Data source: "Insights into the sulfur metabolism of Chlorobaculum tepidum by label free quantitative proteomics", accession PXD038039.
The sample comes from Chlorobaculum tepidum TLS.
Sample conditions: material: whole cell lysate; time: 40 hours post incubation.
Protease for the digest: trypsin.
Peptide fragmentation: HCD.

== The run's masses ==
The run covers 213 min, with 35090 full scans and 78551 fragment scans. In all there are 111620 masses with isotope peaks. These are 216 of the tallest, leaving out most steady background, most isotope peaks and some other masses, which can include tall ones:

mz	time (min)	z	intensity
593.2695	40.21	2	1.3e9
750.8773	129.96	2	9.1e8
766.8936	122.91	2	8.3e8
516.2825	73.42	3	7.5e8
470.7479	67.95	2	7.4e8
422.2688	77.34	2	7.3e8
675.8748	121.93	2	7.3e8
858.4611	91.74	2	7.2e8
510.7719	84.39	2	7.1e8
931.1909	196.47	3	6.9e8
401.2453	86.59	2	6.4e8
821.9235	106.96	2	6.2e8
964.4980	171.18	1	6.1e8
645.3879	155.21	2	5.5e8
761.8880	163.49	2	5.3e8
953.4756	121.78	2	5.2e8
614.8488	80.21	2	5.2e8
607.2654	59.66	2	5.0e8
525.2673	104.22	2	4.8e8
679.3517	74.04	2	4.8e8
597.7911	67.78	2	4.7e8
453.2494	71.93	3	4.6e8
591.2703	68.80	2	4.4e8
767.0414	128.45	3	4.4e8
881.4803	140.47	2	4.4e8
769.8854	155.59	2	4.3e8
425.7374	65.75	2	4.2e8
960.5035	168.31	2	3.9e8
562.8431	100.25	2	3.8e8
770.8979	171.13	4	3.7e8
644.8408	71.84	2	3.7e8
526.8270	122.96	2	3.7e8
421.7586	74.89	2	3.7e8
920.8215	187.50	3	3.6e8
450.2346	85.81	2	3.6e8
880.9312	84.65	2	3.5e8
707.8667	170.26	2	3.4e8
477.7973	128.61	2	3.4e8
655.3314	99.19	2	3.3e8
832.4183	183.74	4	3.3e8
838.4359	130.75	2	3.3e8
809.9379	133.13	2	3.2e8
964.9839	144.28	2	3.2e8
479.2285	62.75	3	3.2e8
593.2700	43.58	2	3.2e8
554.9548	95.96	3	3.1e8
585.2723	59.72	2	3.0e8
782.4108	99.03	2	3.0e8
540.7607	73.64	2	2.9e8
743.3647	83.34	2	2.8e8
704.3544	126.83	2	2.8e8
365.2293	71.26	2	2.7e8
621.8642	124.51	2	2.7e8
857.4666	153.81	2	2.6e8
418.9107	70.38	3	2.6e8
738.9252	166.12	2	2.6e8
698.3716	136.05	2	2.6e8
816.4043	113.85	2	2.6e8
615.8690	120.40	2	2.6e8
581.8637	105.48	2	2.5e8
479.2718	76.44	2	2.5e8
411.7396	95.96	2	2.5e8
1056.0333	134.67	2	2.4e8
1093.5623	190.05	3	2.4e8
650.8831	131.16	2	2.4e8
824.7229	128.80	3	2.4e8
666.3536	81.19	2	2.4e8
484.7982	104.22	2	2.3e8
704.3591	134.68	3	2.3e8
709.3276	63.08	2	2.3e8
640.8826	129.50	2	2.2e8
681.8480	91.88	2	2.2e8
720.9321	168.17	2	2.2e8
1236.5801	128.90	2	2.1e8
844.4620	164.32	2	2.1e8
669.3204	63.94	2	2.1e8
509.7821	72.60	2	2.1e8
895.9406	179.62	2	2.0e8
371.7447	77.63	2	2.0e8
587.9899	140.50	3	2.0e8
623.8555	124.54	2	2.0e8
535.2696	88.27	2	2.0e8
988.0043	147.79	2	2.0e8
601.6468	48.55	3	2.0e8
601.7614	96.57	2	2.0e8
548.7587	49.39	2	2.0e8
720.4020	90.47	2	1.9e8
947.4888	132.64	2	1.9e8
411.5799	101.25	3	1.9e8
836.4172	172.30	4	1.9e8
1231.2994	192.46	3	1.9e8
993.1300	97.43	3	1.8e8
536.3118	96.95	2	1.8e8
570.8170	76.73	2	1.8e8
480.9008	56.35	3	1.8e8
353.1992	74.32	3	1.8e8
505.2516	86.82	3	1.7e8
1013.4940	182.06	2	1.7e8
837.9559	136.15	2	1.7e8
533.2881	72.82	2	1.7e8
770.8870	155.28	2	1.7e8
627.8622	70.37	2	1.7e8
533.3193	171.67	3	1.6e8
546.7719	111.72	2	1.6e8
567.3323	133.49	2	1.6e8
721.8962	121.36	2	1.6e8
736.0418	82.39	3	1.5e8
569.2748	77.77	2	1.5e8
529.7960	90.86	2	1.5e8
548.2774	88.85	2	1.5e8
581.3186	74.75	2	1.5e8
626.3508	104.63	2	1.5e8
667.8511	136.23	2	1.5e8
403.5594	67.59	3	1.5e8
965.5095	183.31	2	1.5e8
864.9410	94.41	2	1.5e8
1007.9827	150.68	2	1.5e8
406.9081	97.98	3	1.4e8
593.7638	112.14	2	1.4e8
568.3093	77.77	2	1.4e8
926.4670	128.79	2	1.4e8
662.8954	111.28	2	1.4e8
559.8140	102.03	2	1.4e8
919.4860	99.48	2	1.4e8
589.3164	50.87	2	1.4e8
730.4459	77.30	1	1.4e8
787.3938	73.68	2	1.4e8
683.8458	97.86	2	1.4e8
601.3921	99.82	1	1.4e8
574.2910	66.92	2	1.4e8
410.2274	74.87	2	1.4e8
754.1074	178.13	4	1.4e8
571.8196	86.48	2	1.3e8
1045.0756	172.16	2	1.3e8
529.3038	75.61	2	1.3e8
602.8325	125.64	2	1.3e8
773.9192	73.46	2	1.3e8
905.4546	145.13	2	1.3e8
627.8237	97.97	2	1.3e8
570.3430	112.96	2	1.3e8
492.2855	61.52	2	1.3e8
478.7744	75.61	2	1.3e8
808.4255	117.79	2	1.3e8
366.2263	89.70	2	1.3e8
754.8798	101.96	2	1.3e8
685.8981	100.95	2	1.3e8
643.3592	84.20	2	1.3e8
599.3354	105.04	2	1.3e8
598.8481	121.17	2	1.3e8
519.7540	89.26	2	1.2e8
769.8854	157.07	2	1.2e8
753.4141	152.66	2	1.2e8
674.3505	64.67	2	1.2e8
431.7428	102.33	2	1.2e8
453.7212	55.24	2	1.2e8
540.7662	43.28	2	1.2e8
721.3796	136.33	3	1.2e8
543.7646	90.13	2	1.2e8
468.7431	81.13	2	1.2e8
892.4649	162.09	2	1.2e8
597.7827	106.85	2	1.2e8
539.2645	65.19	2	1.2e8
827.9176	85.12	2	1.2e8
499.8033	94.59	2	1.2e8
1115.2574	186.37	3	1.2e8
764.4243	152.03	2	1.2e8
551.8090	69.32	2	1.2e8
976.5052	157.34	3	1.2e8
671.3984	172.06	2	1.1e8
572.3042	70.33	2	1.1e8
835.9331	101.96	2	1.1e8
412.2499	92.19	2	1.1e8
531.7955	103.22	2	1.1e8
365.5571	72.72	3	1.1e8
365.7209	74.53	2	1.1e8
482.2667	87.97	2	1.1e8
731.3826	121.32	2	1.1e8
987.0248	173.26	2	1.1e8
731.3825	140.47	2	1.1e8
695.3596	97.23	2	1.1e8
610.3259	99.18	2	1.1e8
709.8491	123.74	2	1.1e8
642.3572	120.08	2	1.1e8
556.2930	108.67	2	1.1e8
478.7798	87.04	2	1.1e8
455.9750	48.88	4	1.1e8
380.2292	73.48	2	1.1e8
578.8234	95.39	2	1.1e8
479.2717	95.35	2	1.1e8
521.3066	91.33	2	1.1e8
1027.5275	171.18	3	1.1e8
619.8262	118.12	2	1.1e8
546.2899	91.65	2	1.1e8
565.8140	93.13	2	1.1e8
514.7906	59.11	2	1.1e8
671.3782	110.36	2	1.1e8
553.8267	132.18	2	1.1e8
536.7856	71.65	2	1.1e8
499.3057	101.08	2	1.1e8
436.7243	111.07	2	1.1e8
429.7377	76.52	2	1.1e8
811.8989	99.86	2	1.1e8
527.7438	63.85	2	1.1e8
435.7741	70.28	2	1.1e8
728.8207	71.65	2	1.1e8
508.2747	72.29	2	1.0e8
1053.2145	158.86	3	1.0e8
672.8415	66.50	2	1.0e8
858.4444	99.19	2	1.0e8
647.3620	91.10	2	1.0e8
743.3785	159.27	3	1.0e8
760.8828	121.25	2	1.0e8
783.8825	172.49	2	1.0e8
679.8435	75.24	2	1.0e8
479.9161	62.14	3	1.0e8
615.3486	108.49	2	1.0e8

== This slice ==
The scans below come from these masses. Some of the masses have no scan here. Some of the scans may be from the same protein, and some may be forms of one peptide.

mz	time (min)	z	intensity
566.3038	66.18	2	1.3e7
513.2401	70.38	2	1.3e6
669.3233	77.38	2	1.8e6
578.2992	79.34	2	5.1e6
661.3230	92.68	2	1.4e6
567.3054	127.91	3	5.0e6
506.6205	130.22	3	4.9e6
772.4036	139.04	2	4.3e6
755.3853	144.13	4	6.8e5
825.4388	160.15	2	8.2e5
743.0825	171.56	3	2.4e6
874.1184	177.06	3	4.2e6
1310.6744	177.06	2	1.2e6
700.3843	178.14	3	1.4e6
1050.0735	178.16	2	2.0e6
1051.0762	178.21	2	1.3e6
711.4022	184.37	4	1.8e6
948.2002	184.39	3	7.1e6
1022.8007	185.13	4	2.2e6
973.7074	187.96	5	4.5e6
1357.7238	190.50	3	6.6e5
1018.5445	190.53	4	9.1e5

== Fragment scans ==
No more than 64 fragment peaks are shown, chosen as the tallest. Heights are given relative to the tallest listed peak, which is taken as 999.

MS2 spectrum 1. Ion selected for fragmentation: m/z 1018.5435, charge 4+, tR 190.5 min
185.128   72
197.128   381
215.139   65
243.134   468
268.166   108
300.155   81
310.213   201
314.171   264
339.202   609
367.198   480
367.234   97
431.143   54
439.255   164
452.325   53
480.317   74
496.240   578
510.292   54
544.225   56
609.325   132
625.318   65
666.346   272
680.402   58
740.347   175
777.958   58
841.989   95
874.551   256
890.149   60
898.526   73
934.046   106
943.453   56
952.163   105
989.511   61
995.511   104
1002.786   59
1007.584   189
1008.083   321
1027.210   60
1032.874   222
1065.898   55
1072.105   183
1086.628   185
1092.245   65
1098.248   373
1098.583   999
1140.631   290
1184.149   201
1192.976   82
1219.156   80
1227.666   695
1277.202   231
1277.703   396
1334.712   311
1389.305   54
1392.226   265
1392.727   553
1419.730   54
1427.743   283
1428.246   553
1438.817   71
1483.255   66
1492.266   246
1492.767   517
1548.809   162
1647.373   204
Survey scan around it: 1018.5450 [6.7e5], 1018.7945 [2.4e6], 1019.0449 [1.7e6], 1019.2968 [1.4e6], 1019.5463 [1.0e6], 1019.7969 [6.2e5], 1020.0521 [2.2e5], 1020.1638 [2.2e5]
Proposed peptide: [Gln->pyro-Glu]-QAALELGLPVLEADDVSSHEFALQVAAARPDVIVVAAFR
Estimated probability: 99%
Protein: Methionyl-tRNA formyltransferase (fmt, Q8KCG8)
Labelled peaks:
185.128   72 (internal AL)
197.128   381 (internal PV)
215.139   65 (internal LE-CO)
243.134   468 (internal LE)
268.166   108 (internal GLP)
300.155   81 (internal ELG)
310.213   201 (internal LPV)
314.171   264 (internal ALE)
339.202   609 (a4)
367.198   480 (b4)
367.234   97 (internal GLPV)
431.143   54 (internal EADD)
439.255   164 (internal PVLE)
452.325   53 (?)
480.317   74 (?)
496.240   578 (b5)
510.292   54 (internal PVLEA)
544.225   56 (?)
609.325   132 (b6)
625.318   65 (internal PVLEAD)
666.346   272 (b7)
680.402   58 (?)
740.347   175 (?)
777.958   58 (y15(2+))
841.989   95 (y16(2+))
874.551   256 (y8)
890.149   60 (y25(3+))
898.526   73 (y17(2+))
934.046   106 (y18(2+))
943.453   56 (?)
952.163   105 (y27(3+))
989.511   61 (?)
995.511   104 (?)
1002.786   59 (?)
1007.584   189 (y19(2+))
1008.083   321 (y19(2+) 13C)
1027.210   60 (?)
1032.874   222 (y29(3+))
1065.898   55 (y30(3+))
1072.105   183 (y20(2+))
1086.628   185 (y10)
1092.245   65 (?)
1098.248   373 (y31(3+))
1098.583   999 (y31(3+) 13C)
1140.631   290 (y21(2+))
1184.149   201 (y22(2+))
1192.976   82 (?)
1219.156   80 (y23-NH3(2+))
1227.666   695 (y23(2+))
1277.202   231 (y24(2+))
1277.703   396 (y24(2+) 13C)
1334.712   311 (y25(2+))
1389.305   54 (?)
1392.226   265 (y26(2+))
1392.727   553 (y26(2+) 13C)
1419.730   54 (?)
1427.743   283 (y27(2+))
1428.246   553 (y27(2+) 13C)
1438.817   71 (y14-NH3)
1483.255   66 (y28-H2O(2+))
1492.266   246 (y28(2+))
1492.767   517 (y28(2+) 13C)
1548.809   162 (y29(2+))
1647.373   204 (?)

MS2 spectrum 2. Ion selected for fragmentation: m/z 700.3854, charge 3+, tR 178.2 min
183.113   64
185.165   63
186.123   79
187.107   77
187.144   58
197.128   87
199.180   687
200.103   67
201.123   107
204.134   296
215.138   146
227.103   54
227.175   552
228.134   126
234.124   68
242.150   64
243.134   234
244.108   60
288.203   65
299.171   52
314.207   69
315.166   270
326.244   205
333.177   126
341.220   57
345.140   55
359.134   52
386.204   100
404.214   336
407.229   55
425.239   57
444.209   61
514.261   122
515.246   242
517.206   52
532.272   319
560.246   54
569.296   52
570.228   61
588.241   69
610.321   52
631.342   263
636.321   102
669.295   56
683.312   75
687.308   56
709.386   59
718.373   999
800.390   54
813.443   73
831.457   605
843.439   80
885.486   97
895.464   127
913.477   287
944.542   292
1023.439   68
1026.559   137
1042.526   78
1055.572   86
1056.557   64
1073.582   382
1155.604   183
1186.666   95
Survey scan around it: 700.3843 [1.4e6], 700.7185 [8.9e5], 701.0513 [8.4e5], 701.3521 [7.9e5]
Proposed peptide: LLVAGTDGWIELLSVQAEGK
Estimated probability: 99%
Protein: Methionyl-tRNA formyltransferase (fmt, Q8KCG8)
Labelled peaks:
183.113   64 (internal LS-H2O)
185.165   63 (?)
186.123   79 (y2-H2O)
187.107   77 (y2-NH3)
187.144   58 (?)
197.128   87 (?)
199.180   687 (a2)
200.103   67 (internal QA)
201.123   107 (internal LS)
204.134   296 (y2)
215.138   146 (internal IE-CO)
227.103   54 (?)
227.175   552 (b2)
228.134   126 (internal VQ)
234.124   68 (?)
242.150   64 (?)
243.134   234 (internal IE)
244.108   60 (internal GW)
288.203   65 (?)
299.171   52 (internal VQA)
314.207   69 (internal LLS)
315.166   270 (y3-H2O)
326.244   205 (b3)
333.177   126 (y3)
341.220   57 (internal LVAG)
345.140   55 (internal AGTD)
359.134   52 (internal DGW)
386.204   100 (y4-H2O)
404.214   336 (y4)
407.229   55 (y8-H2O(2+))
425.239   57 (?)
444.209   61 (?)
514.261   122 (y5-H2O)
515.246   242 (y5-NH3)
517.206   52 (?)
532.272   319 (y5)
560.246   54 (?)
569.296   52 (?)
570.228   61 (?)
588.241   69 (?)
610.321   52 (?)
631.342   263 (y6)
636.321   102 (?)
669.295   56 (?)
683.312   75 (?)
687.308   56 (?)
709.386   59 (b8-H2O)
718.373   999 (y7)
800.390   54 (?)
813.443   73 (y8-H2O)
831.457   605 (y8)
843.439   80 (?)
885.486   97 (a9)
895.464   127 (b9-H2O)
913.477   287 (b9)
944.542   292 (y9)
1023.439   68 (?)
1026.559   137 (b10)
1042.526   78 (?)
1055.572   86 (y10-H2O)
1056.557   64 (y10-NH3)
1073.582   382 (y10)
1155.604   183 (b11)
1186.666   95 (y11)

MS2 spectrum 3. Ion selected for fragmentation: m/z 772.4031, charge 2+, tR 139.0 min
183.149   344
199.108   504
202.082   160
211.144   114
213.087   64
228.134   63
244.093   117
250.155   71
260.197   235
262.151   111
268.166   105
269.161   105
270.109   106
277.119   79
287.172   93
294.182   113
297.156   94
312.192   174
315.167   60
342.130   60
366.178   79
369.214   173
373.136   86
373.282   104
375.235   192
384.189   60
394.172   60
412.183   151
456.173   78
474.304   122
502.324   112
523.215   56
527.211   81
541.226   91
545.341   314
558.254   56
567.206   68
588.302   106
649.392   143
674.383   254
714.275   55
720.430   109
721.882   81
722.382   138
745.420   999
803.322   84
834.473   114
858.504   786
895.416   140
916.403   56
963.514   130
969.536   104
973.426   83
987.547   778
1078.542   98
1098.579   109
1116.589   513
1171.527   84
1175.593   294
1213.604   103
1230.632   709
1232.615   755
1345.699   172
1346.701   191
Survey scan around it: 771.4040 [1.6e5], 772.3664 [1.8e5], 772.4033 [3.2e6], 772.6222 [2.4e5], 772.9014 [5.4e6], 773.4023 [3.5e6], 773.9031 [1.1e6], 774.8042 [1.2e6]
Proposed peptide: TPIGPDENAFELLK
Estimated probability: 99%
Protein: Methionyl-tRNA formyltransferase (fmt, Q8KCG8)
Labelled peaks:
183.149   344 (?)
199.108   504 (b2)
202.082   160 (?)
211.144   114 (?)
213.087   64 (?)
228.134   63 (?)
244.093   117 (?)
250.155   71 (?)
260.197   235 (y2)
262.151   111 (?)
268.166   105 (internal PIG)
269.161   105 (?)
270.109   106 (internal GPD)
277.119   79 (?)
287.172   93 (?)
294.182   113 (b3-H2O)
297.156   94 (?)
312.192   174 (b3)
315.167   60 (?)
342.130   60 (internal PDE)
366.178   79 (?)
369.214   173 (b4)
373.136   86 (?)
373.282   104 (y3)
375.235   192 (?)
384.189   60 (?)
394.172   60 (?)
412.183   151 (?)
456.173   78 (internal PDEN)
474.304   122 (?)
502.324   112 (y4)
523.215   56 (?)
527.211   81 (internal PDENA)
541.226   91 (?)
545.341   314 (?)
558.254   56 (?)
567.206   68 (?)
588.302   106 (y10(2+))
649.392   143 (y5)
674.383   254 (?)
714.275   55 (?)
720.430   109 (y6)
721.882   81 (y13(2+))
722.382   138 (y13(2+) 13C)
745.420   999 (?)
803.322   84 (?)
834.473   114 (y7)
858.504   786 (?)
895.416   140 (b9)
916.403   56 (?)
963.514   130 (y8)
969.536   104 (?)
973.426   83 (?)
987.547   778 (?)
1078.542   98 (y9)
1098.579   109 (?)
1116.589   513 (?)
1171.527   84 (b11)
1175.593   294 (y10)
1213.604   103 (?)
1230.632   709 (?)
1232.615   755 (y11)
1345.699   172 (y12)
1346.701   191 (y12 13C)
Likely interfering peptide: GGSLNEEIAEAVLSR/2 at m/z 772.90, with 202.082 (b3), 262.151 (y2), 315.167 (b4), 375.235 (y3), 474.304 (y4), 545.341 (y5), 558.254 (b6), 674.383 (y6), 745.420 (y7), 858.504 (y8), 987.547 (y9), 1116.589 (y10), 1230.632 (y11)

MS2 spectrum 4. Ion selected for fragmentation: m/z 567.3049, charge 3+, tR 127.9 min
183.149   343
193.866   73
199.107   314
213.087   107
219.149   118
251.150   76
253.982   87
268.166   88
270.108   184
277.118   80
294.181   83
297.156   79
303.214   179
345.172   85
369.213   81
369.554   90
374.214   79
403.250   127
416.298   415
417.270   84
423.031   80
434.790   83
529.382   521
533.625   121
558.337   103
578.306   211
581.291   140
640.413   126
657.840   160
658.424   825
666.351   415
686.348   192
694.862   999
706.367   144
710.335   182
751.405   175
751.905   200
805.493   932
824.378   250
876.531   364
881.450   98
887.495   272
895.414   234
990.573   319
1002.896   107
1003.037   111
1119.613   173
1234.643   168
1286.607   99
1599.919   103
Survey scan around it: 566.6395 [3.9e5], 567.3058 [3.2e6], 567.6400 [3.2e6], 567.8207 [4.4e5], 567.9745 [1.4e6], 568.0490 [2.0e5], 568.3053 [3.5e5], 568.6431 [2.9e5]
Relative to scan 3, the neutral mass is about 156.10 Da heavier. The peaks in common include scan 3's b2, b4 and b9. Shifted by that mass: that scan's y2 to 416.298 (y3 here), y3 to 529.382 (y4 here), y4 to 658.424 (y5 here), y5 to 805.493 (y6 here), y6 to 876.531 (y7 here).
Proposed peptide: TPIGPDENAFELLKR
Estimated probability: 95%
Protein: Methionyl-tRNA formyltransferase (fmt, Q8KCG8)
Labelled peaks:
183.149   343 (?)
193.866   73 (?)
199.107   314 (b2)
213.087   107 (internal PD)
219.149   118 (?)
251.150   76 (?)
253.982   87 (?)
268.166   88 (internal PIG)
270.108   184 (internal GPD)
277.118   80 (internal FE)
294.181   83 (b3-H2O)
297.156   79 (?)
303.214   179 (y2)
345.172   85 (?)
369.213   81 (b4)
369.554   90 (?)
374.214   79 (?)
403.250   127 (y6(2+))
416.298   415 (y3)
417.270   84 (?)
423.031   80 (?)
434.790   83 (?)
529.382   521 (y4)
533.625   121 (y14(3+))
558.337   103 (?)
578.306   211 (?)
581.291   140 (b6)
640.413   126 (y5-H2O)
657.840   160 (y11-NH3(2+))
658.424   825 (y5)
666.351   415 (y11(2+))
686.348   192 (y12-NH3(2+))
694.862   999 (y12(2+))
706.367   144 (?)
710.335   182 (b7)
751.405   175 (y13(2+))
751.905   200 (y13(2+) 13C)
805.493   932 (y6)
824.378   250 (b8)
876.531   364 (y7)
881.450   98 (?)
887.495   272 (?)
895.414   234 (b9)
990.573   319 (y8)
1002.896   107 (?)
1003.037   111 (?)
1119.613   173 (y9)
1234.643   168 (y10)
1286.607   99 (?)
1599.919   103 (?)

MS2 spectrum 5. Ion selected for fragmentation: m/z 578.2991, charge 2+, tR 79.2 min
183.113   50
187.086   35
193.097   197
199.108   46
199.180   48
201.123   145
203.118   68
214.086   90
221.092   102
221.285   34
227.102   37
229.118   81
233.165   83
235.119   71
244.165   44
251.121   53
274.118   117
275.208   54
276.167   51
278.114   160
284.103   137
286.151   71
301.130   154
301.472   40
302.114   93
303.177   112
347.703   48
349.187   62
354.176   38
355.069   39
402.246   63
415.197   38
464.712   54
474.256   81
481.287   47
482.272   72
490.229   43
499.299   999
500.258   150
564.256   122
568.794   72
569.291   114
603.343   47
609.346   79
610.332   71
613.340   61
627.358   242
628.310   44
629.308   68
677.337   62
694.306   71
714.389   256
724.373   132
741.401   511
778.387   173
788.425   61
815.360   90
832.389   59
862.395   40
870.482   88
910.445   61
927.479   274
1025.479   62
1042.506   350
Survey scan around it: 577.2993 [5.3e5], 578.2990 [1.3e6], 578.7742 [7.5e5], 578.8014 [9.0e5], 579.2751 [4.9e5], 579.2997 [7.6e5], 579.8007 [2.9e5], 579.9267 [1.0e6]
Proposed peptide: IDWNQPVQR
Estimated probability: 99%
Protein: Methionyl-tRNA formyltransferase (fmt, Q8KCG8)
Labelled peaks:
183.113   50 (?)
187.086   35 (?)
193.097   197 (?)
199.108   46 (?)
199.180   48 (?)
201.123   145 (a2)
203.118   68 (?)
214.086   90 (?)
221.092   102 (?)
221.285   34 (?)
227.102   37 (?)
229.118   81 (b2)
233.165   83 (?)
235.119   71 (?)
244.165   44 (?)
251.121   53 (?)
274.118   117 (internal DW-CO)
275.208   54 (?)
276.167   51 (?)
278.114   160 (?)
284.103   137 (?)
286.151   71 (y2-NH3)
301.130   154 (internal WN)
301.472   40 (?)
302.114   93 (internal DW)
303.177   112 (y2)
347.703   48 (?)
349.187   62 (?)
354.176   38 (?)
355.069   39 (?)
402.246   63 (y3)
415.197   38 (b3)
464.712   54 (?)
474.256   81 (?)
481.287   47 (y4-H2O)
482.272   72 (y4-NH3)
490.229   43 (?)
499.299   999 (y4)
500.258   150 (?)
564.256   122 (?)
568.794   72 (?)
569.291   114 (prec-H2O(2+))
603.343   47 (?)
609.346   79 (?)
610.332   71 (y5-NH3)
613.340   61 (?)
627.358   242 (y5)
628.310   44 (?)
629.308   68 (?)
677.337   62 (?)
694.306   71 (?)
714.389   256 (?)
724.373   132 (y6-NH3)
741.401   511 (y6)
778.387   173 (?)
788.425   61 (?)
815.360   90 (?)
832.389   59 (?)
862.395   40 (?)
870.482   88 (?)
910.445   61 (y7-NH3)
927.479   274 (y7)
1025.479   62 (y8-NH3)
1042.506   350 (y8)

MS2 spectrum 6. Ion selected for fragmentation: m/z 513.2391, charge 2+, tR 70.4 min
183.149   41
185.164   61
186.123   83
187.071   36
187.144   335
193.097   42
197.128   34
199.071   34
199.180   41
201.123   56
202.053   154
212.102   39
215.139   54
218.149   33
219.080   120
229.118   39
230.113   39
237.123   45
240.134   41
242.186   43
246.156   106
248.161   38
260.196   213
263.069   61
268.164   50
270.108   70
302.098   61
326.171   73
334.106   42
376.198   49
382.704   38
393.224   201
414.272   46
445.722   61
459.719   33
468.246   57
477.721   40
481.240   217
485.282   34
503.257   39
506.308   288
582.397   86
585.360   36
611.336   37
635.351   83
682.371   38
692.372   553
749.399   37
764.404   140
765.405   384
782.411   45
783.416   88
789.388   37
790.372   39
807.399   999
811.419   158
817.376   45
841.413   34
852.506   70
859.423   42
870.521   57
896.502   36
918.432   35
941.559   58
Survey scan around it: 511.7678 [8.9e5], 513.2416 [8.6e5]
Proposed peptide: AM[Oxidation]DGELFAR
Estimated probability: 99%
Protein: Methionyl-tRNA formyltransferase (fmt, Q8KCG8)
Labelled peaks:
183.149   41 (?)
185.164   61 (?)
186.123   83 (?)
187.071   36 (internal GE)
187.144   335 (?)
193.097   42 (?)
197.128   34 (?)
199.071   34 (?)
199.180   41 (?)
201.123   56 (?)
202.053   154 (?)
212.102   39 (?)
215.139   54 (?)
218.149   33 (?)
219.080   120 (b2)
229.118   39 (?)
230.113   39 (?)
237.123   45 (?)
240.134   41 (?)
242.186   43 (?)
246.156   106 (y2)
248.161   38 (?)
260.196   213 (?)
263.069   61 (internal M[Oxidation]D)
268.164   50 (?)
270.108   70 (b3-CH4SO)
302.098   61 (internal DGE)
326.171   73 (?)
334.106   42 (b3)
376.198   49 (y3-NH3)
382.704   38 (?)
393.224   201 (y3)
414.272   46 (?)
445.722   61 (y8-CH4SO(2+))
459.719   33 (?)
468.246   57 (?)
477.721   40 (y8(2+))
481.240   217 (prec-CH4SO(2+))
485.282   34 (?)
503.257   39 (?)
506.308   288 (y4)
582.397   86 (?)
585.360   36 (?)
611.336   37 (?)
635.351   83 (y5)
682.371   38 (?)
692.372   553 (y6)
749.399   37 (?)
764.404   140 (?)
765.405   384 (?)
782.411   45 (?)
783.416   88 (?)
789.388   37 (y7-H2O)
790.372   39 (y7-NH3)
807.399   999 (y7)
811.419   158 (?)
817.376   45 (?)
841.413   34 (?)
852.506   70 (?)
859.423   42 (?)
870.521   57 (?)
896.502   36 (?)
918.432   35 (?)
941.559   58 (?)

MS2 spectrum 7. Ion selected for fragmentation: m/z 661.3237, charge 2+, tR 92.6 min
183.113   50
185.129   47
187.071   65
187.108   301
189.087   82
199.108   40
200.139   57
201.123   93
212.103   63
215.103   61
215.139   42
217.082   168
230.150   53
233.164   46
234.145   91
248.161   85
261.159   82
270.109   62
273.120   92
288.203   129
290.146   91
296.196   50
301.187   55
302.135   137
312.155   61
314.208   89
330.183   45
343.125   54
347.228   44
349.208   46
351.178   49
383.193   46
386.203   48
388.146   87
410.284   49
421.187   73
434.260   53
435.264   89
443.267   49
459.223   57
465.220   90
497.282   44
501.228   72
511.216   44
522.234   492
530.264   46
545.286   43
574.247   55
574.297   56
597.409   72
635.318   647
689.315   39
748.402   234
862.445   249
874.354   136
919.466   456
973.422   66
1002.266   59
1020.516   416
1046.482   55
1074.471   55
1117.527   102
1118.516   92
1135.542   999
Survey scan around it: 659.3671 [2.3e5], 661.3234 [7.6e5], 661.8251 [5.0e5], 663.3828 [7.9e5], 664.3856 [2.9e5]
Proposed peptide: SVDTGNIITMDR
Estimated probability: 99%
Protein: Methionyl-tRNA formyltransferase (fmt, Q8KCG8)
Labelled peaks:
183.113   50 (?)
185.129   47 (?)
187.071   65 (?)
187.108   301 (b2)
189.087   82 (internal DT-CO)
199.108   40 (?)
200.139   57 (?)
201.123   93 (?)
212.103   63 (?)
215.103   61 (internal VD)
215.139   42 (internal IT)
217.082   168 (internal DT)
230.150   53 (?)
233.164   46 (?)
234.145   91 (?)
248.161   85 (?)
261.159   82 (?)
270.109   62 (?)
273.120   92 (y2-NH3)
288.203   129 (?)
290.146   91 (y2)
296.196   50 (?)
301.187   55 (?)
302.135   137 (b3)
312.155   61 (?)
314.208   89 (?)
330.183   45 (?)
343.125   54 (?)
347.228   44 (?)
349.208   46 (?)
351.178   49 (?)
383.193   46 (?)
386.203   48 (internal TGNI)
388.146   87 (internal DTGN)
410.284   49 (?)
421.187   73 (y3)
434.260   53 (?)
435.264   89 (?)
443.267   49 (?)
459.223   57 (?)
465.220   90 (?)
497.282   44 (?)
501.228   72 (?)
511.216   44 (?)
522.234   492 (y4)
530.264   46 (?)
545.286   43 (?)
574.247   55 (b6)
574.297   56 (?)
597.409   72 (?)
635.318   647 (y5)
689.315   39 (?)
748.402   234 (y6)
862.445   249 (y7)
874.354   136 (?)
919.466   456 (y8)
973.422   66 (?)
1002.266   59 (?)
1020.516   416 (y9)
1046.482   55 (?)
1074.471   55 (?)
1117.527   102 (y10-H2O)
1118.516   92 (y10-NH3)
1135.542   999 (y10)

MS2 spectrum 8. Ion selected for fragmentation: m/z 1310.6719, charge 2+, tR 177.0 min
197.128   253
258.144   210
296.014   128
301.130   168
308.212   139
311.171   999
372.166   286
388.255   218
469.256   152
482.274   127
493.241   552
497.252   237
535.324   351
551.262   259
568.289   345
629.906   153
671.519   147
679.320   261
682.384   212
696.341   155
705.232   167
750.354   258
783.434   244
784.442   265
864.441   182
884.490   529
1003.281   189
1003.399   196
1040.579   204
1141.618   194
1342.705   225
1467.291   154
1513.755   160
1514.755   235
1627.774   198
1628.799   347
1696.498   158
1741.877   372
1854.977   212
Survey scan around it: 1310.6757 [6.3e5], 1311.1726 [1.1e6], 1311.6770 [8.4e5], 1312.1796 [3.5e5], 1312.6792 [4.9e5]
Proposed peptide: GAAPVNWAIINGDAETGVTTFFLQK
Estimated probability: 90%
Protein: Methionyl-tRNA formyltransferase (fmt, Q8KCG8)
Labelled peaks:
197.128   253 (?)
258.144   210 (y2-NH3)
296.014   128 (?)
301.130   168 (?)
308.212   139 (?)
311.171   999 (internal PVN)
372.166   286 (internal NWA)
388.255   218 (y3)
469.256   152 (?)
482.274   127 (?)
493.241   552 (b6-NH3)
497.252   237 (internal PVNW)
535.324   351 (y4)
551.262   259 (?)
568.289   345 (internal PVNWA)
629.906   153 (?)
671.519   147 (?)
679.320   261 (b7-NH3)
682.384   212 (y5)
696.341   155 (b7)
705.232   167 (?)
750.354   258 (b8-NH3)
783.434   244 (y6)
784.442   265 (?)
864.441   182 (?)
884.490   529 (y7)
1003.281   189 (?)
1003.399   196 (?)
1040.579   204 (y9)
1141.618   194 (y10)
1342.705   225 (?)
1467.291   154 (?)
1513.755   160 (y14)
1514.755   235 (y14 13C)
1627.774   198 (y15)
1628.799   347 (?)
1696.498   158 (?)
1741.877   372 (?)
1854.977   212 (?)

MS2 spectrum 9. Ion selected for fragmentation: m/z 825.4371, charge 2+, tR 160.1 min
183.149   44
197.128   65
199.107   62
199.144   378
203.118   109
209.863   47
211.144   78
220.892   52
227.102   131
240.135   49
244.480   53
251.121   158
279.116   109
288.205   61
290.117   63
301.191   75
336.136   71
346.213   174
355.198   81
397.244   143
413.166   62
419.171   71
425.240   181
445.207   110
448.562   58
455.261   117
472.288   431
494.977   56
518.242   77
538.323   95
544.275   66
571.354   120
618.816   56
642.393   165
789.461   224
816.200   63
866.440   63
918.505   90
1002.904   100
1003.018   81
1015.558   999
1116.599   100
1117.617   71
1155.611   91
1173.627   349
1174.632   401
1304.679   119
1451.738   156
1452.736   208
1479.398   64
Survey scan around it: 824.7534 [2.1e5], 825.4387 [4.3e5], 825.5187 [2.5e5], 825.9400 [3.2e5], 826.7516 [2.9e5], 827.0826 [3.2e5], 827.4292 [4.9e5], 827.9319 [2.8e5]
Proposed peptide: VVFMGTPEFAVPSLR
Estimated probability: 99%
Protein: Methionyl-tRNA formyltransferase (fmt, Q8KCG8)
Labelled peaks:
183.149   44 (?)
197.128   65 (internal VP)
199.107   62 (internal TP)
199.144   378 (b2)
203.118   109 (?)
209.863   47 (?)
211.144   78 (?)
220.892   52 (?)
227.102   131 (internal PE)
240.135   49 (?)
244.480   53 (?)
251.121   158 (internal FM-CO)
279.116   109 (internal FM)
288.205   61 (y2)
290.117   63 (internal MGT)
301.191   75 (?)
336.136   71 (internal FMG)
346.213   174 (b3)
355.198   81 (internal AVPS)
397.244   143 (internal VPSL)
413.166   62 (?)
419.171   71 (?)
425.240   181 (?)
445.207   110 (internal PEFA)
448.562   58 (?)
455.261   117 (y4-NH3)
472.288   431 (y4)
494.977   56 (?)
518.242   77 (?)
538.323   95 (?)
544.275   66 (internal PEFAV)
571.354   120 (y5)
618.816   56 (?)
642.393   165 (y6)
789.461   224 (y7)
816.200   63 (?)
866.440   63 (?)
918.505   90 (y8)
1002.904   100 (?)
1003.018   81 (?)
1015.558   999 (y9)
1116.599   100 (y10)
1117.617   71 (?)
1155.611   91 (y11-H2O)
1173.627   349 (y11)
1174.632   401 (y11 13C)
1304.679   119 (y12)
1451.738   156 (y13)
1452.736   208 (y13 13C)
1479.398   64 (?)

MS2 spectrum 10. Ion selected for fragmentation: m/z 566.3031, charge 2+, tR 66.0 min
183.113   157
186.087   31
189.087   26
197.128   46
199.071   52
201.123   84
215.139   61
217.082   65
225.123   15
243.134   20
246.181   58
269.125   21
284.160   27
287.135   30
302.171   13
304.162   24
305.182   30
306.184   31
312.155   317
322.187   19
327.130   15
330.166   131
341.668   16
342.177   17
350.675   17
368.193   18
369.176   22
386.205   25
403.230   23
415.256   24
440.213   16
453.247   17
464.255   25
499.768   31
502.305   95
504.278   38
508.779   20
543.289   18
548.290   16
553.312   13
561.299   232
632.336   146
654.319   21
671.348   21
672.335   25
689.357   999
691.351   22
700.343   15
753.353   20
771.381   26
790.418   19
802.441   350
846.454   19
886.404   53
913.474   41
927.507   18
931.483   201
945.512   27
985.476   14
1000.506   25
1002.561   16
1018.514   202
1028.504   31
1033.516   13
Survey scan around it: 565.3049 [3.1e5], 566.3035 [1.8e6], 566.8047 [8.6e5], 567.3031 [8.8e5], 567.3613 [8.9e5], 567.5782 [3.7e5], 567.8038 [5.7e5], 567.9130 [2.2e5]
Proposed peptide: LSEIGAGTVER
Estimated probability: 99%
Protein: Methionyl-tRNA formyltransferase (fmt, Q8KCG8)
Labelled peaks:
183.113   157 (b2-H2O)
186.087   31 (internal GAG)
189.087   26 (internal SE-CO)
197.128   46 (?)
199.071   52 (internal SE-H2O)
201.123   84 (b2)
215.139   61 (internal EI-CO)
217.082   65 (internal SE)
225.123   15 (internal EI-H2O)
243.134   20 (internal EI)
246.181   58 (?)
269.125   21 (?)
284.160   27 (?)
287.135   30 (y2-NH3)
302.171   13 (a3)
304.162   24 (y2)
305.182   30 (?)
306.184   31 (?)
312.155   317 (b3-H2O)
322.187   19 (?)
327.130   15 (?)
330.166   131 (b3)
341.668   16 (?)
342.177   17 (?)
350.675   17 (?)
368.193   18 (?)
369.176   22 (?)
386.205   25 (y3-NH3)
403.230   23 (y3)
415.256   24 (?)
440.213   16 (?)
453.247   17 (?)
464.255   25 (?)
499.768   31 (?)
502.305   95 (?)
504.278   38 (y4)
508.779   20 (?)
543.289   18 (y5-H2O)
548.290   16 (?)
553.312   13 (?)
561.299   232 (y5)
632.336   146 (y6)
654.319   21 (?)
671.348   21 (y7-H2O)
672.335   25 (y7-NH3)
689.357   999 (y7)
691.351   22 (?)
700.343   15 (?)
753.353   20 (?)
771.381   26 (?)
790.418   19 (?)
802.441   350 (y8)
846.454   19 (?)
886.404   53 (?)
913.474   41 (y9-H2O)
927.507   18 (?)
931.483   201 (y9)
945.512   27 (?)
985.476   14 (?)
1000.506   25 (y10-H2O)
1002.561   16 (?)
1018.514   202 (y10)
1028.504   31 (?)
1033.516   13 (?)

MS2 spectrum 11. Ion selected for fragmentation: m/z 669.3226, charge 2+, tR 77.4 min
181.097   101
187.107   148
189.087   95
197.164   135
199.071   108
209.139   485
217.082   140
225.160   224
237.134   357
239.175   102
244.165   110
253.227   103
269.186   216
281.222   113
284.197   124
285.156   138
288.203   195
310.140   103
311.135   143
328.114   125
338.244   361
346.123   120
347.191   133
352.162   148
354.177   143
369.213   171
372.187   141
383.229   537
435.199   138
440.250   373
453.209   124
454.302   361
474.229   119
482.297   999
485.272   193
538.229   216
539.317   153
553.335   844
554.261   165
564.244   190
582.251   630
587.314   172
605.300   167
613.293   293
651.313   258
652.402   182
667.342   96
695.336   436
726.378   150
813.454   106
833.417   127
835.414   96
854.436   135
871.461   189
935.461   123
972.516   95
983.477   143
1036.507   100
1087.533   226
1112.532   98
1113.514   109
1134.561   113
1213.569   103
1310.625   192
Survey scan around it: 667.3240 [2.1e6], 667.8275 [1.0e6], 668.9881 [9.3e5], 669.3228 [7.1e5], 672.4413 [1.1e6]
Relative to scan 7, this peptide measures about 16.00 Da heavier. Recurring here: scan 7's b2. Moved by the same mass: that scan's y4 to 538.229, y5 to 651.313, y8 to 935.461, y9 to 1036.507.
Proposed peptide: SVDTGNIITM[Oxidation]DR
Estimated probability: 90%
Protein: Methionyl-tRNA formyltransferase (fmt, Q8KCG8)
Labelled peaks:
181.097   101 (?)
187.107   148 (b2)
189.087   95 (?)
197.164   135 (?)
199.071   108 (?)
209.139   485 (?)
217.082   140 (?)
225.160   224 (?)
237.134   357 (?)
239.175   102 (?)
244.165   110 (?)
253.227   103 (?)
269.186   216 (?)
281.222   113 (?)
284.197   124 (?)
285.156   138 (?)
288.203   195 (?)
310.140   103 (?)
311.135   143 (?)
328.114   125 (?)
338.244   361 (?)
346.123   120 (?)
347.191   133 (?)
352.162   148 (?)
354.177   143 (?)
369.213   171 (?)
372.187   141 (?)
383.229   537 (?)
435.199   138 (?)
440.250   373 (?)
453.209   124 (?)
454.302   361 (?)
474.229   119 (y4-CH4SO)
482.297   999 (?)
485.272   193 (?)
538.229   216 (y4)
539.317   153 (?)
553.335   844 (?)
554.261   165 (?)
564.244   190 (?)
582.251   630 (?)
587.314   172 (y5-CH4SO)
605.300   167 (?)
613.293   293 (?)
651.313   258 (y5)
652.402   182 (?)
667.342   96 (?)
695.336   436 (?)
726.378   150 (?)
813.454   106 (?)
833.417   127 (?)
835.414   96 (?)
854.436   135 (?)
871.461   189 (y8-CH4SO)
935.461   123 (y8)
972.516   95 (y9-CH4SO)
983.477   143 (?)
1036.507   100 (y9)
1087.533   226 (y10-CH4SO)
1112.532   98 (?)
1113.514   109 (?)
1134.561   113 (?)
1213.569   103 (?)
1310.625   192 (?)
Likely interfering peptide: HVDTEIPTEEQIHEAEK/3 at m/z 668.99, with 237.134 (b2), 347.191 (y3), 352.162 (b3), 453.209 (b4), 582.251 (b5), 613.293 (y5), 695.336 (b6), 726.378 (y6), 854.436 (y7), 983.477 (y8), 1213.569 (y10), 1310.625 (y11)

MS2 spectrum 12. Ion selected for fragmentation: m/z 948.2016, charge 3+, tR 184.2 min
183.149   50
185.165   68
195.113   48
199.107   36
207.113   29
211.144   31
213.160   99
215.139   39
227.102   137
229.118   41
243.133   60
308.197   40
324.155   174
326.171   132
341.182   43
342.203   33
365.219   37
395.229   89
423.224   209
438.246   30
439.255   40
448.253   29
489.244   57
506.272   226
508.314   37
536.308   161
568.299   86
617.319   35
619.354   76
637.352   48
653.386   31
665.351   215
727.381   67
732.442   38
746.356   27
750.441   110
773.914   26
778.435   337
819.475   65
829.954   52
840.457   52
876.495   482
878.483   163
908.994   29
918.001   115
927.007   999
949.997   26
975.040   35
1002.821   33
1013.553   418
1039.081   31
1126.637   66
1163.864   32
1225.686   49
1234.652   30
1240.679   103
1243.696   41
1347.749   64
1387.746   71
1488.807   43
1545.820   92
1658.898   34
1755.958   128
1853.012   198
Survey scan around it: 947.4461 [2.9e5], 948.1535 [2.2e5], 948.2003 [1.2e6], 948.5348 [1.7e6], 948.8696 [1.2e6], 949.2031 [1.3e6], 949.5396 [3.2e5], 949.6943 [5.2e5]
Proposed peptide: VLPPEVLELPPLGTFNLHGSLLPAYR
Estimated probability: 99%
Protein: Methionyl-tRNA formyltransferase (fmt, Q8KCG8)
Labelled peaks:
183.149   50 (internal LP-CO)
185.165   68 (a2)
195.113   48 (internal PP)
199.107   36 (internal PE-CO)
207.113   29 (?)
211.144   31 (internal LP)
213.160   99 (b2)
215.139   39 (internal LE-CO)
227.102   137 (internal PE)
229.118   41 (internal EV)
243.133   60 (internal LE)
308.197   40 (internal LPP)
324.155   174 (internal PPE)
326.171   132 (internal PEV)
341.182   43 (?)
342.203   33 (internal EVL)
365.219   37 (internal PPLG)
395.229   89 (?)
423.224   209 (internal PPEV)
438.246   30 (?)
439.255   40 (internal PEVL)
448.253   29 (?)
489.244   57 (y4-NH3)
506.272   226 (y4)
508.314   37 (a5)
536.308   161 (b5)
568.299   86 (internal PEVLE)
617.319   35 (?)
619.354   76 (y5)
637.352   48 (?)
653.386   31 (?)
665.351   215 (internal PPEVLE)
727.381   67 (?)
732.442   38 (y6)
746.356   27 (?)
750.441   110 (?)
773.914   26 (?)
778.435   337 (?)
819.475   65 (y7)
829.954   52 (y15(2+))
840.457   52 (?)
876.495   482 (y8)
878.483   163 (y16(2+))
908.994   29 (?)
918.001   115 (y17-H2O(2+))
927.007   999 (y17(2+))
949.997   26 (?)
975.040   35 (b18-H2O(2+))
1002.821   33 (?)
1013.553   418 (y9)
1039.081   31 (?)
1126.637   66 (y10)
1163.864   32 (?)
1225.686   49 (?)
1234.652   30 (?)
1240.679   103 (y11)
1243.696   41 (?)
1347.749   64 (?)
1387.746   71 (y12)
1488.807   43 (y13)
1545.820   92 (y14)
1658.898   34 (y15)
1755.958   128 (y16)
1853.012   198 (y17)

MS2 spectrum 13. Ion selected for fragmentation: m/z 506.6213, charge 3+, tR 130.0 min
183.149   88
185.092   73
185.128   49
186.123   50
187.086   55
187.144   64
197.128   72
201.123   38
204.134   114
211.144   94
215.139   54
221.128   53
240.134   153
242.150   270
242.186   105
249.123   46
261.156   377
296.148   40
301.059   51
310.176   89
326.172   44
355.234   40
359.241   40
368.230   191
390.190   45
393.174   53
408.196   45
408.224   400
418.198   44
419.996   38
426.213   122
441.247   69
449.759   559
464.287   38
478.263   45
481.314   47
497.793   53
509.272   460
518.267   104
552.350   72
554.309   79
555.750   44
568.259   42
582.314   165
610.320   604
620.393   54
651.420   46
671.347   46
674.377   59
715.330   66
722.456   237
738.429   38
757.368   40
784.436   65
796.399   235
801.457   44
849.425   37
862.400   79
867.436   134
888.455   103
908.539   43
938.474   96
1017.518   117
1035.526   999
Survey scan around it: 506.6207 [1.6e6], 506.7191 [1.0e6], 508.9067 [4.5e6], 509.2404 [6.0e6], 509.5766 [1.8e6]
Proposed peptide: GLALKPAAWTTFGGK
Estimated probability: 99%
Protein: Methionyl-tRNA formyltransferase (fmt, Q8KCG8)
Labelled peaks:
183.149   88 (?)
185.092   73 (?)
185.128   49 (internal LA)
186.123   50 (y2-H2O)
187.086   55 (?)
187.144   64 (?)
197.128   72 (?)
201.123   38 (?)
204.134   114 (y2)
211.144   94 (?)
215.139   54 (?)
221.128   53 (internal TF-CO)
240.134   153 (internal PAA)
242.150   270 (b3)
242.186   105 (internal LK)
249.123   46 (internal TF)
261.156   377 (y3)
296.148   40 (?)
301.059   51 (?)
310.176   89 (?)
326.172   44 (?)
355.234   40 (b4)
359.241   40 (?)
368.230   191 (internal KPAA)
390.190   45 (y7-NH3(2+))
393.174   53 (?)
408.196   45 (?)
408.224   400 (y4)
418.198   44 (?)
419.996   38 (?)
426.213   122 (internal PAAW)
441.247   69 (?)
449.759   559 (?)
464.287   38 (?)
478.263   45 (?)
481.314   47 (?)
497.793   53 (?)
509.272   460 (y5)
518.267   104 (y10(2+))
552.350   72 (?)
554.309   79 (?)
555.750   44 (?)
568.259   42 (?)
582.314   165 (y11(2+))
610.320   604 (y6)
620.393   54 (?)
651.420   46 (b7)
671.347   46 (?)
674.377   59 (y13(2+))
715.330   66 (?)
722.456   237 (b8)
738.429   38 (?)
757.368   40 (?)
784.436   65 (?)
796.399   235 (y7)
801.457   44 (?)
849.425   37 (y8-H2O)
862.400   79 (?)
867.436   134 (y8)
888.455   103 (?)
908.539   43 (b9)
938.474   96 (y9)
1017.518   117 (y10-H2O)
1035.526   999 (y10)

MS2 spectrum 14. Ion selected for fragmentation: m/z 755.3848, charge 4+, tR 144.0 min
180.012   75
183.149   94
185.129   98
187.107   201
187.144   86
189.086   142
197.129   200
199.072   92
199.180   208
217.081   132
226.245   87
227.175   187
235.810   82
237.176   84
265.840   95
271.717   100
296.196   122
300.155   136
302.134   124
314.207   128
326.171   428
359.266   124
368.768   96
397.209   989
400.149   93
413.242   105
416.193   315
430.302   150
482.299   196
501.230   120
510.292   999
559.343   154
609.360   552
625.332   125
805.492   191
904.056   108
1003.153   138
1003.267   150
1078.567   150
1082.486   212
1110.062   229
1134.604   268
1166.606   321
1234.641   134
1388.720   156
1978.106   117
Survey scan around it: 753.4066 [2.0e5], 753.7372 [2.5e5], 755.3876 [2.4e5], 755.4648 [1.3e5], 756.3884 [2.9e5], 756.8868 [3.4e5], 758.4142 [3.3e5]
Proposed peptide: SVDTGNIITM[Oxidation]DRTPIGPDENAFELLKR
Estimated probability: 90%
Protein: Methionyl-tRNA formyltransferase (fmt, Q8KCG8)
Labelled peaks:
180.012   75 (?)
183.149   94 (?)
185.129   98 (?)
187.107   201 (b2)
187.144   86 (?)
189.086   142 (?)
197.129   200 (?)
199.072   92 (?)
199.180   208 (?)
217.081   132 (?)
226.245   87 (?)
227.175   187 (?)
235.810   82 (?)
237.176   84 (?)
265.840   95 (?)
271.717   100 (?)
296.196   122 (?)
300.155   136 (?)
302.134   124 (b3)
314.207   128 (?)
326.171   428 (?)
359.266   124 (?)
368.768   96 (?)
397.209   989 (?)
400.149   93 (?)
413.242   105 (?)
416.193   315 (?)
430.302   150 (?)
482.299   196 (?)
501.230   120 (?)
510.292   999 (?)
559.343   154 (?)
609.360   552 (?)
625.332   125 (?)
805.492   191 (y6)
904.056   108 (?)
1003.153   138 (?)
1003.267   150 (?)
1078.567   150 (?)
1082.486   212 (?)
1110.062   229 (y19(2+))
1134.604   268 (y20-CH4SO(2+))
1166.606   321 (y20(2+))
1234.641   134 (y10)
1388.720   156 (y12)
1978.106   117 (?)

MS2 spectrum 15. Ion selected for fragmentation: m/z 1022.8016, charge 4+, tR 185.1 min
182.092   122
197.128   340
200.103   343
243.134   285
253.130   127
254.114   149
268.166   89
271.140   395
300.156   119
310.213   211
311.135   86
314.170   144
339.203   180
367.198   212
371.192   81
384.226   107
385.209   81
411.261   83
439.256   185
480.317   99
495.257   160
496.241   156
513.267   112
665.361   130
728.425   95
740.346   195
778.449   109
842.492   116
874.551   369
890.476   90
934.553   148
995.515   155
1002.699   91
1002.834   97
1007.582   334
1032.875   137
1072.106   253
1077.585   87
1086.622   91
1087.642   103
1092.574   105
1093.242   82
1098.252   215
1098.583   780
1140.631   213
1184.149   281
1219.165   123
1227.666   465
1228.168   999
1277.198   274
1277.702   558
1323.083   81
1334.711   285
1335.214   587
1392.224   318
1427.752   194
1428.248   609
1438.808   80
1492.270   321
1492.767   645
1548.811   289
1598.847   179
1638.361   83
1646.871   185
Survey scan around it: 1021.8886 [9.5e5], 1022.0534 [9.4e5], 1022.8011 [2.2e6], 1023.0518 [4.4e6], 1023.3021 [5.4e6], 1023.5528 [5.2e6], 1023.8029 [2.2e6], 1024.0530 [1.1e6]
Relative to scan 1, the neutral mass is about 17.03 Da heavier. Shared peaks include scan 1's y24(2+), y25(2+), y26(2+), y27(2+), y28(2+), y29(2+), y29(3+) and y31(3+). Moved by the same mass: scan 1's b4 to 384.226, b5 to 513.267.
Proposed peptide: QAALELGLPVLEADDVSSHEFALQVAAARPDVIVVAAFR
Estimated probability: 99%
Protein: Methionyl-tRNA formyltransferase (fmt, Q8KCG8)
Labelled peaks:
182.092   122 (b2-H2O)
197.128   340 (internal PV)
200.103   343 (b2)
243.134   285 (internal LE)
253.130   127 (b3-H2O)
254.114   149 (b3-NH3)
268.166   89 (internal GLP)
271.140   395 (b3)
300.156   119 (internal ELG)
310.213   211 (internal LPV)
311.135   86 (?)
314.170   144 (internal ALE)
339.203   180 (?)
367.198   212 (b4-NH3)
371.192   81 (?)
384.226   107 (b4)
385.209   81 (internal AALE)
411.261   83 (?)
439.256   185 (internal PVLE)
480.317   99 (?)
495.257   160 (b5-H2O)
496.241   156 (b5-NH3)
513.267   112 (b5)
665.361   130 (b7-H2O)
728.425   95 (y14(2+))
740.346   195 (?)
778.449   109 (b8-H2O)
842.492   116 (?)
874.551   369 (y8)
890.476   90 (?)
934.553   148 (?)
995.515   155 (?)
1002.699   91 (?)
1002.834   97 (?)
1007.582   334 (y19(2+))
1032.875   137 (y29(3+))
1072.106   253 (y20(2+))
1077.585   87 (?)
1086.622   91 (y10)
1087.642   103 (b11-H2O)
1092.574   105 (?)
1093.242   82 (?)
1098.252   215 (y31(3+))
1098.583   780 (y31(3+) 13C)
1140.631   213 (y21(2+))
1184.149   281 (y22(2+))
1219.165   123 (?)
1227.666   465 (y23(2+))
1228.168   999 (y23(2+) 13C)
1277.198   274 (y24(2+))
1277.702   558 (y24(2+) 13C)
1323.083   81 (?)
1334.711   285 (y25(2+))
1335.214   587 (y25(2+) 13C)
1392.224   318 (y26(2+))
1427.752   194 (y27(2+))
1428.248   609 (y27(2+) 13C)
1438.808   80 (y14-NH3)
1492.270   321 (y28(2+))
1492.767   645 (b29-H2O(2+))
1548.811   289 (y29(2+))
1598.847   179 (?)
1638.361   83 (y31-NH3(2+))
1646.871   185 (y31(2+))

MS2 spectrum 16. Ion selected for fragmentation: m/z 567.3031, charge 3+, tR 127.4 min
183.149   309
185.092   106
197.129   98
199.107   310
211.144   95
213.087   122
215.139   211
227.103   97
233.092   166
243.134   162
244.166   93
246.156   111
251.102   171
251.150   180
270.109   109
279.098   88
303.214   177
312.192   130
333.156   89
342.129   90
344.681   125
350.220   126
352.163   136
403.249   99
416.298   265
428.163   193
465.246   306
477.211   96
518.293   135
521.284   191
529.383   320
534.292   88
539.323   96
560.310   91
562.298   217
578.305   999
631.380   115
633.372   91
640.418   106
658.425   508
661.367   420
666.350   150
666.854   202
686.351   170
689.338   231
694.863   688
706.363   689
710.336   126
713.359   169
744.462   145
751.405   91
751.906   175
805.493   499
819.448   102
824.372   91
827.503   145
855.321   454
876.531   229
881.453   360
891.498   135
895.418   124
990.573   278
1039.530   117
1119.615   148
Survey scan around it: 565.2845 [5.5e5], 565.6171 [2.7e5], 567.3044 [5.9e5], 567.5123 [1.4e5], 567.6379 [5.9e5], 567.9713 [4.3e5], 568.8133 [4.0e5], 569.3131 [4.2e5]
The same precursor as scan 4. Shared peaks include scan 4's y6, y6(2+), y7, y8, y9, y11(2+), y12(2+) and y13(2+).
Proposed peptide: TPIGPDENAFELLKR
Estimated probability: 99%
Protein: Methionyl-tRNA formyltransferase (fmt, Q8KCG8)
Labelled peaks:
183.149   309 (?)
185.092   106 (?)
197.129   98 (?)
199.107   310 (b2)
211.144   95 (?)
213.087   122 (?)
215.139   211 (?)
227.103   97 (?)
233.092   166 (?)
243.134   162 (?)
244.166   93 (?)
246.156   111 (?)
251.102   171 (?)
251.150   180 (?)
270.109   109 (internal GPD)
279.098   88 (?)
303.214   177 (y2)
312.192   130 (b3)
333.156   89 (internal NAF)
342.129   90 (internal PDE)
344.681   125 (?)
350.220   126 (?)
352.163   136 (?)
403.249   99 (y6(2+))
416.298   265 (y3)
428.163   193 (?)
465.246   306 (?)
477.211   96 (?)
518.293   135 (?)
521.284   191 (?)
529.383   320 (y4)
534.292   88 (?)
539.323   96 (?)
560.310   91 (y9(2+))
562.298   217 (?)
578.305   999 (?)
631.380   115 (?)
633.372   91 (?)
640.418   106 (y5-H2O)
658.425   508 (y5)
661.367   420 (?)
666.350   150 (y11(2+))
666.854   202 (y11(2+) 13C)
686.351   170 (y12-NH3(2+))
689.338   231 (?)
694.863   688 (y12(2+))
706.363   689 (?)
710.336   126 (b7)
713.359   169 (?)
744.462   145 (?)
751.405   91 (y13(2+))
751.906   175 (?)
805.493   499 (y6)
819.448   102 (?)
824.372   91 (b8)
827.503   145 (?)
855.321   454 (?)
876.531   229 (y7)
881.453   360 (?)
891.498   135 (?)
895.418   124 (b9)
990.573   278 (y8)
1039.530   117 (?)
1119.615   148 (y9)
Likely interfering peptide: IHVDPVYGLQGFQAR/3 at m/z 567.30, with 246.156 (y2), 251.150 (b2), 350.220 (b3), 465.246 (b4), 521.284 (y4), 562.298 (b5), 578.305 (y5), 661.367 (b6), 706.363 (y6), 819.448 (y7), 881.453 (b8), 1039.530 (y9)

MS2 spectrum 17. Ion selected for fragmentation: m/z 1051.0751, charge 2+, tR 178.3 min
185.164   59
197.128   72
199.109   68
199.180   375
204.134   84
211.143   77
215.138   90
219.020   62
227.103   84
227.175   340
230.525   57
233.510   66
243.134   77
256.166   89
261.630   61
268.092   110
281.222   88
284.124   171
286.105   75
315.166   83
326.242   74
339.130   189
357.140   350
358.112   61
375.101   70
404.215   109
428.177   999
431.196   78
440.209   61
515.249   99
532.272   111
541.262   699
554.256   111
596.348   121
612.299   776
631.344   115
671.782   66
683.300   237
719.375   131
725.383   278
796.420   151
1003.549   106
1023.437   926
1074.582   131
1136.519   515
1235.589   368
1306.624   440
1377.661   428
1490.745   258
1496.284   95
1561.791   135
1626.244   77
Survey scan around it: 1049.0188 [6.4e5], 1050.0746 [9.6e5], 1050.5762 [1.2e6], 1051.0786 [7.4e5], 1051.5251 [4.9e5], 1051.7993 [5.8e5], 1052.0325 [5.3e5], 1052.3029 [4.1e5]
Proposed peptide: LLVAGTDGWIELLSVQAEGK isolated at M+2
Estimated probability: 80%
Protein: Methionyl-tRNA formyltransferase (fmt, Q8KCG8), if the peptide is right
Labelled peaks:
185.164   59 (?)
197.128   72 (?)
199.109   68 (?)
199.180   375 (a2)
204.134   84 (y2)
211.143   77 (?)
215.138   90 (?)
219.020   62 (?)
227.103   84 (?)
227.175   340 (b2)
230.525   57 (?)
233.510   66 (?)
243.134   77 (?)
256.166   89 (?)
261.630   61 (?)
268.092   110 (?)
281.222   88 (?)
284.124   171 (?)
286.105   75 (?)
315.166   83 (y3-H2O)
326.242   74 (b3)
339.130   189 (?)
357.140   350 (?)
358.112   61 (?)
375.101   70 (?)
404.215   109 (y4)
428.177   999 (?)
431.196   78 (?)
440.209   61 (?)
515.249   99 (y5-NH3)
532.272   111 (y5)
541.262   699 (?)
554.256   111 (?)
596.348   121 (?)
612.299   776 (?)
631.344   115 (y6)
671.782   66 (?)
683.300   237 (?)
719.375   131 (?)
725.383   278 (?)
796.420   151 (?)
1003.549   106 (?)
1023.437   926 (?)
1074.582   131 (?)
1136.519   515 (?)
1235.589   368 (?)
1306.624   440 (?)
1377.661   428 (?)
1490.745   258 (?)
1496.284   95 (?)
1561.791   135 (?)
1626.244   77 (?)

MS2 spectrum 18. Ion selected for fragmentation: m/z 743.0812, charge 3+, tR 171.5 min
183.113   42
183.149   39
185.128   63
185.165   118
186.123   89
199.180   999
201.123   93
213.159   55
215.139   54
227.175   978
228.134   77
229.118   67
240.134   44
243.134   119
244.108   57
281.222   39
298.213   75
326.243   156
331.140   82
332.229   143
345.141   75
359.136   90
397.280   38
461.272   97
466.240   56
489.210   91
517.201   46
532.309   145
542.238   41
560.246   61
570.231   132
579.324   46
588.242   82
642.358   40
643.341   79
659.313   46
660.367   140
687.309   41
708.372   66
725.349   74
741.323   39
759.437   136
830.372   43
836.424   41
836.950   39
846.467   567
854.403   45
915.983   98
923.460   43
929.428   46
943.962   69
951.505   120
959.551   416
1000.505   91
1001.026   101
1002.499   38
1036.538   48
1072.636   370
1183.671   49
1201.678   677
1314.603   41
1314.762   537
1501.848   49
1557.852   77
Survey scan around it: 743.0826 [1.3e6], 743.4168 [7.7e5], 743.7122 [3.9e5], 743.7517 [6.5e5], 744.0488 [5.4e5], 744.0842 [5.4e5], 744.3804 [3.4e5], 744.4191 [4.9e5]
Compared with scan 2, the neutral mass is about 128.09 Da heavier. The peaks in common include that scan's b2 and b3. Shifted by that mass: scan 2's y2 to 332.229 (y3 here), y3 to 461.272 (y4 here), y4 to 532.309 (y5 here), y5 to 660.367 (y6 here), y6 to 759.437 (y7 here).
Proposed peptide: LLVAGTDGWIELLSVQAEGKK
Estimated probability: 99%
Protein: Methionyl-tRNA formyltransferase (fmt, Q8KCG8)
Labelled peaks:
183.113   42 (internal LS-H2O)
183.149   39 (?)
185.128   63 (?)
185.165   118 (internal LV-CO)
186.123   89 (internal GK)
199.180   999 (a2)
201.123   93 (internal LS)
213.159   55 (internal LV)
215.139   54 (internal IE-CO)
227.175   978 (b2)
228.134   77 (internal VQ)
229.118   67 (?)
240.134   44 (?)
243.134   119 (internal IE)
244.108   57 (internal GW)
281.222   39 (?)
298.213   75 (?)
326.243   156 (b3)
331.140   82 (?)
332.229   143 (y3)
345.141   75 (internal AGTD)
359.136   90 (internal DGW)
397.280   38 (b4)
461.272   97 (y4)
466.240   56 (?)
489.210   91 (?)
517.201   46 (?)
532.309   145 (y5)
542.238   41 (?)
560.246   61 (?)
570.231   132 (?)
579.324   46 (?)
588.242   82 (?)
642.358   40 (y6-H2O)
643.341   79 (y6-NH3)
659.313   46 (?)
660.367   140 (y6)
687.309   41 (?)
708.372   66 (?)
725.349   74 (?)
741.323   39 (?)
759.437   136 (y7)
830.372   43 (?)
836.424   41 (?)
836.950   39 (y15(2+))
846.467   567 (y8)
854.403   45 (?)
915.983   98 (y17(2+))
923.460   43 (?)
929.428   46 (?)
943.962   69 (?)
951.505   120 (y18(2+))
959.551   416 (y9)
1000.505   91 (?)
1001.026   101 (?)
1002.499   38 (?)
1036.538   48 (?)
1072.636   370 (y10)
1183.671   49 (y11-H2O)
1201.678   677 (y11)
1314.603   41 (?)
1314.762   537 (y12)
1501.848   49 (?)
1557.852   77 (y14)

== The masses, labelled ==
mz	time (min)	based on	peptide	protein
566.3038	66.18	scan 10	LSEIGAGTVER	fmt
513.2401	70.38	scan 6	AM[Oxidation]DGELFAR	fmt
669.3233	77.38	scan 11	SVDTGNIITM[Oxidation]DR	fmt
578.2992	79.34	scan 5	IDWNQPVQR	fmt
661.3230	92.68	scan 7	SVDTGNIITMDR	fmt
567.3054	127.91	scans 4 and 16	TPIGPDENAFELLKR	fmt
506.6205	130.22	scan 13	GLALKPAAWTTFGGK	fmt
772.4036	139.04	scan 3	TPIGPDENAFELLK	fmt
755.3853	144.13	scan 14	SVDTGNIITM[Oxidation]DRTPIGPDENAFELLKR	fmt
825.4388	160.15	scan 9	VVFMGTPEFAVPSLR	fmt
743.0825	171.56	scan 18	LLVAGTDGWIELLSVQAEGKK	fmt
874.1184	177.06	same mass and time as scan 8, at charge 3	GAAPVNWAIINGDAETGVTTFFLQK	fmt
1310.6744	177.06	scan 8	GAAPVNWAIINGDAETGVTTFFLQK	fmt
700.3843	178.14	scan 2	LLVAGTDGWIELLSVQAEGK	fmt
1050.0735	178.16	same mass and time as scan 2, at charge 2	LLVAGTDGWIELLSVQAEGK	fmt
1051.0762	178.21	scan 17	LLVAGTDGWIELLSVQAEGK isolated at M+2 (uncertain)	fmt, if the peptide is right
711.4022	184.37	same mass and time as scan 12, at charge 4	VLPPEVLELPPLGTFNLHGSLLPAYR	fmt
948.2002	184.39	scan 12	VLPPEVLELPPLGTFNLHGSLLPAYR	fmt
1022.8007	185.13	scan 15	QAALELGLPVLEADDVSSHEFALQVAAARPDVIVVAAFR	fmt
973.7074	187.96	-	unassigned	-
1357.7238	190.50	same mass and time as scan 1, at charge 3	[Gln->pyro-Glu]-QAALELGLPVLEADDVSSHEFALQVAAARPDVIVVAAFR	fmt
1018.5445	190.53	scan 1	[Gln->pyro-Glu]-QAALELGLPVLEADDVSSHEFALQVAAARPDVIVVAAFR	fmt

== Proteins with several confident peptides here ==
- Scans 1, 2, 3, 4, 5, 6, 7, 8, 9, 10, 11, 12, 13, 14, 15, 16 and 18: 14 peptides of Methionyl-tRNA formyltransferase (fmt, Q8KCG8). These scans cover residues 5-19, 55-182, 215-223, 230-244 and 273-302 of its 314 residues. Scan 17 may belong here too.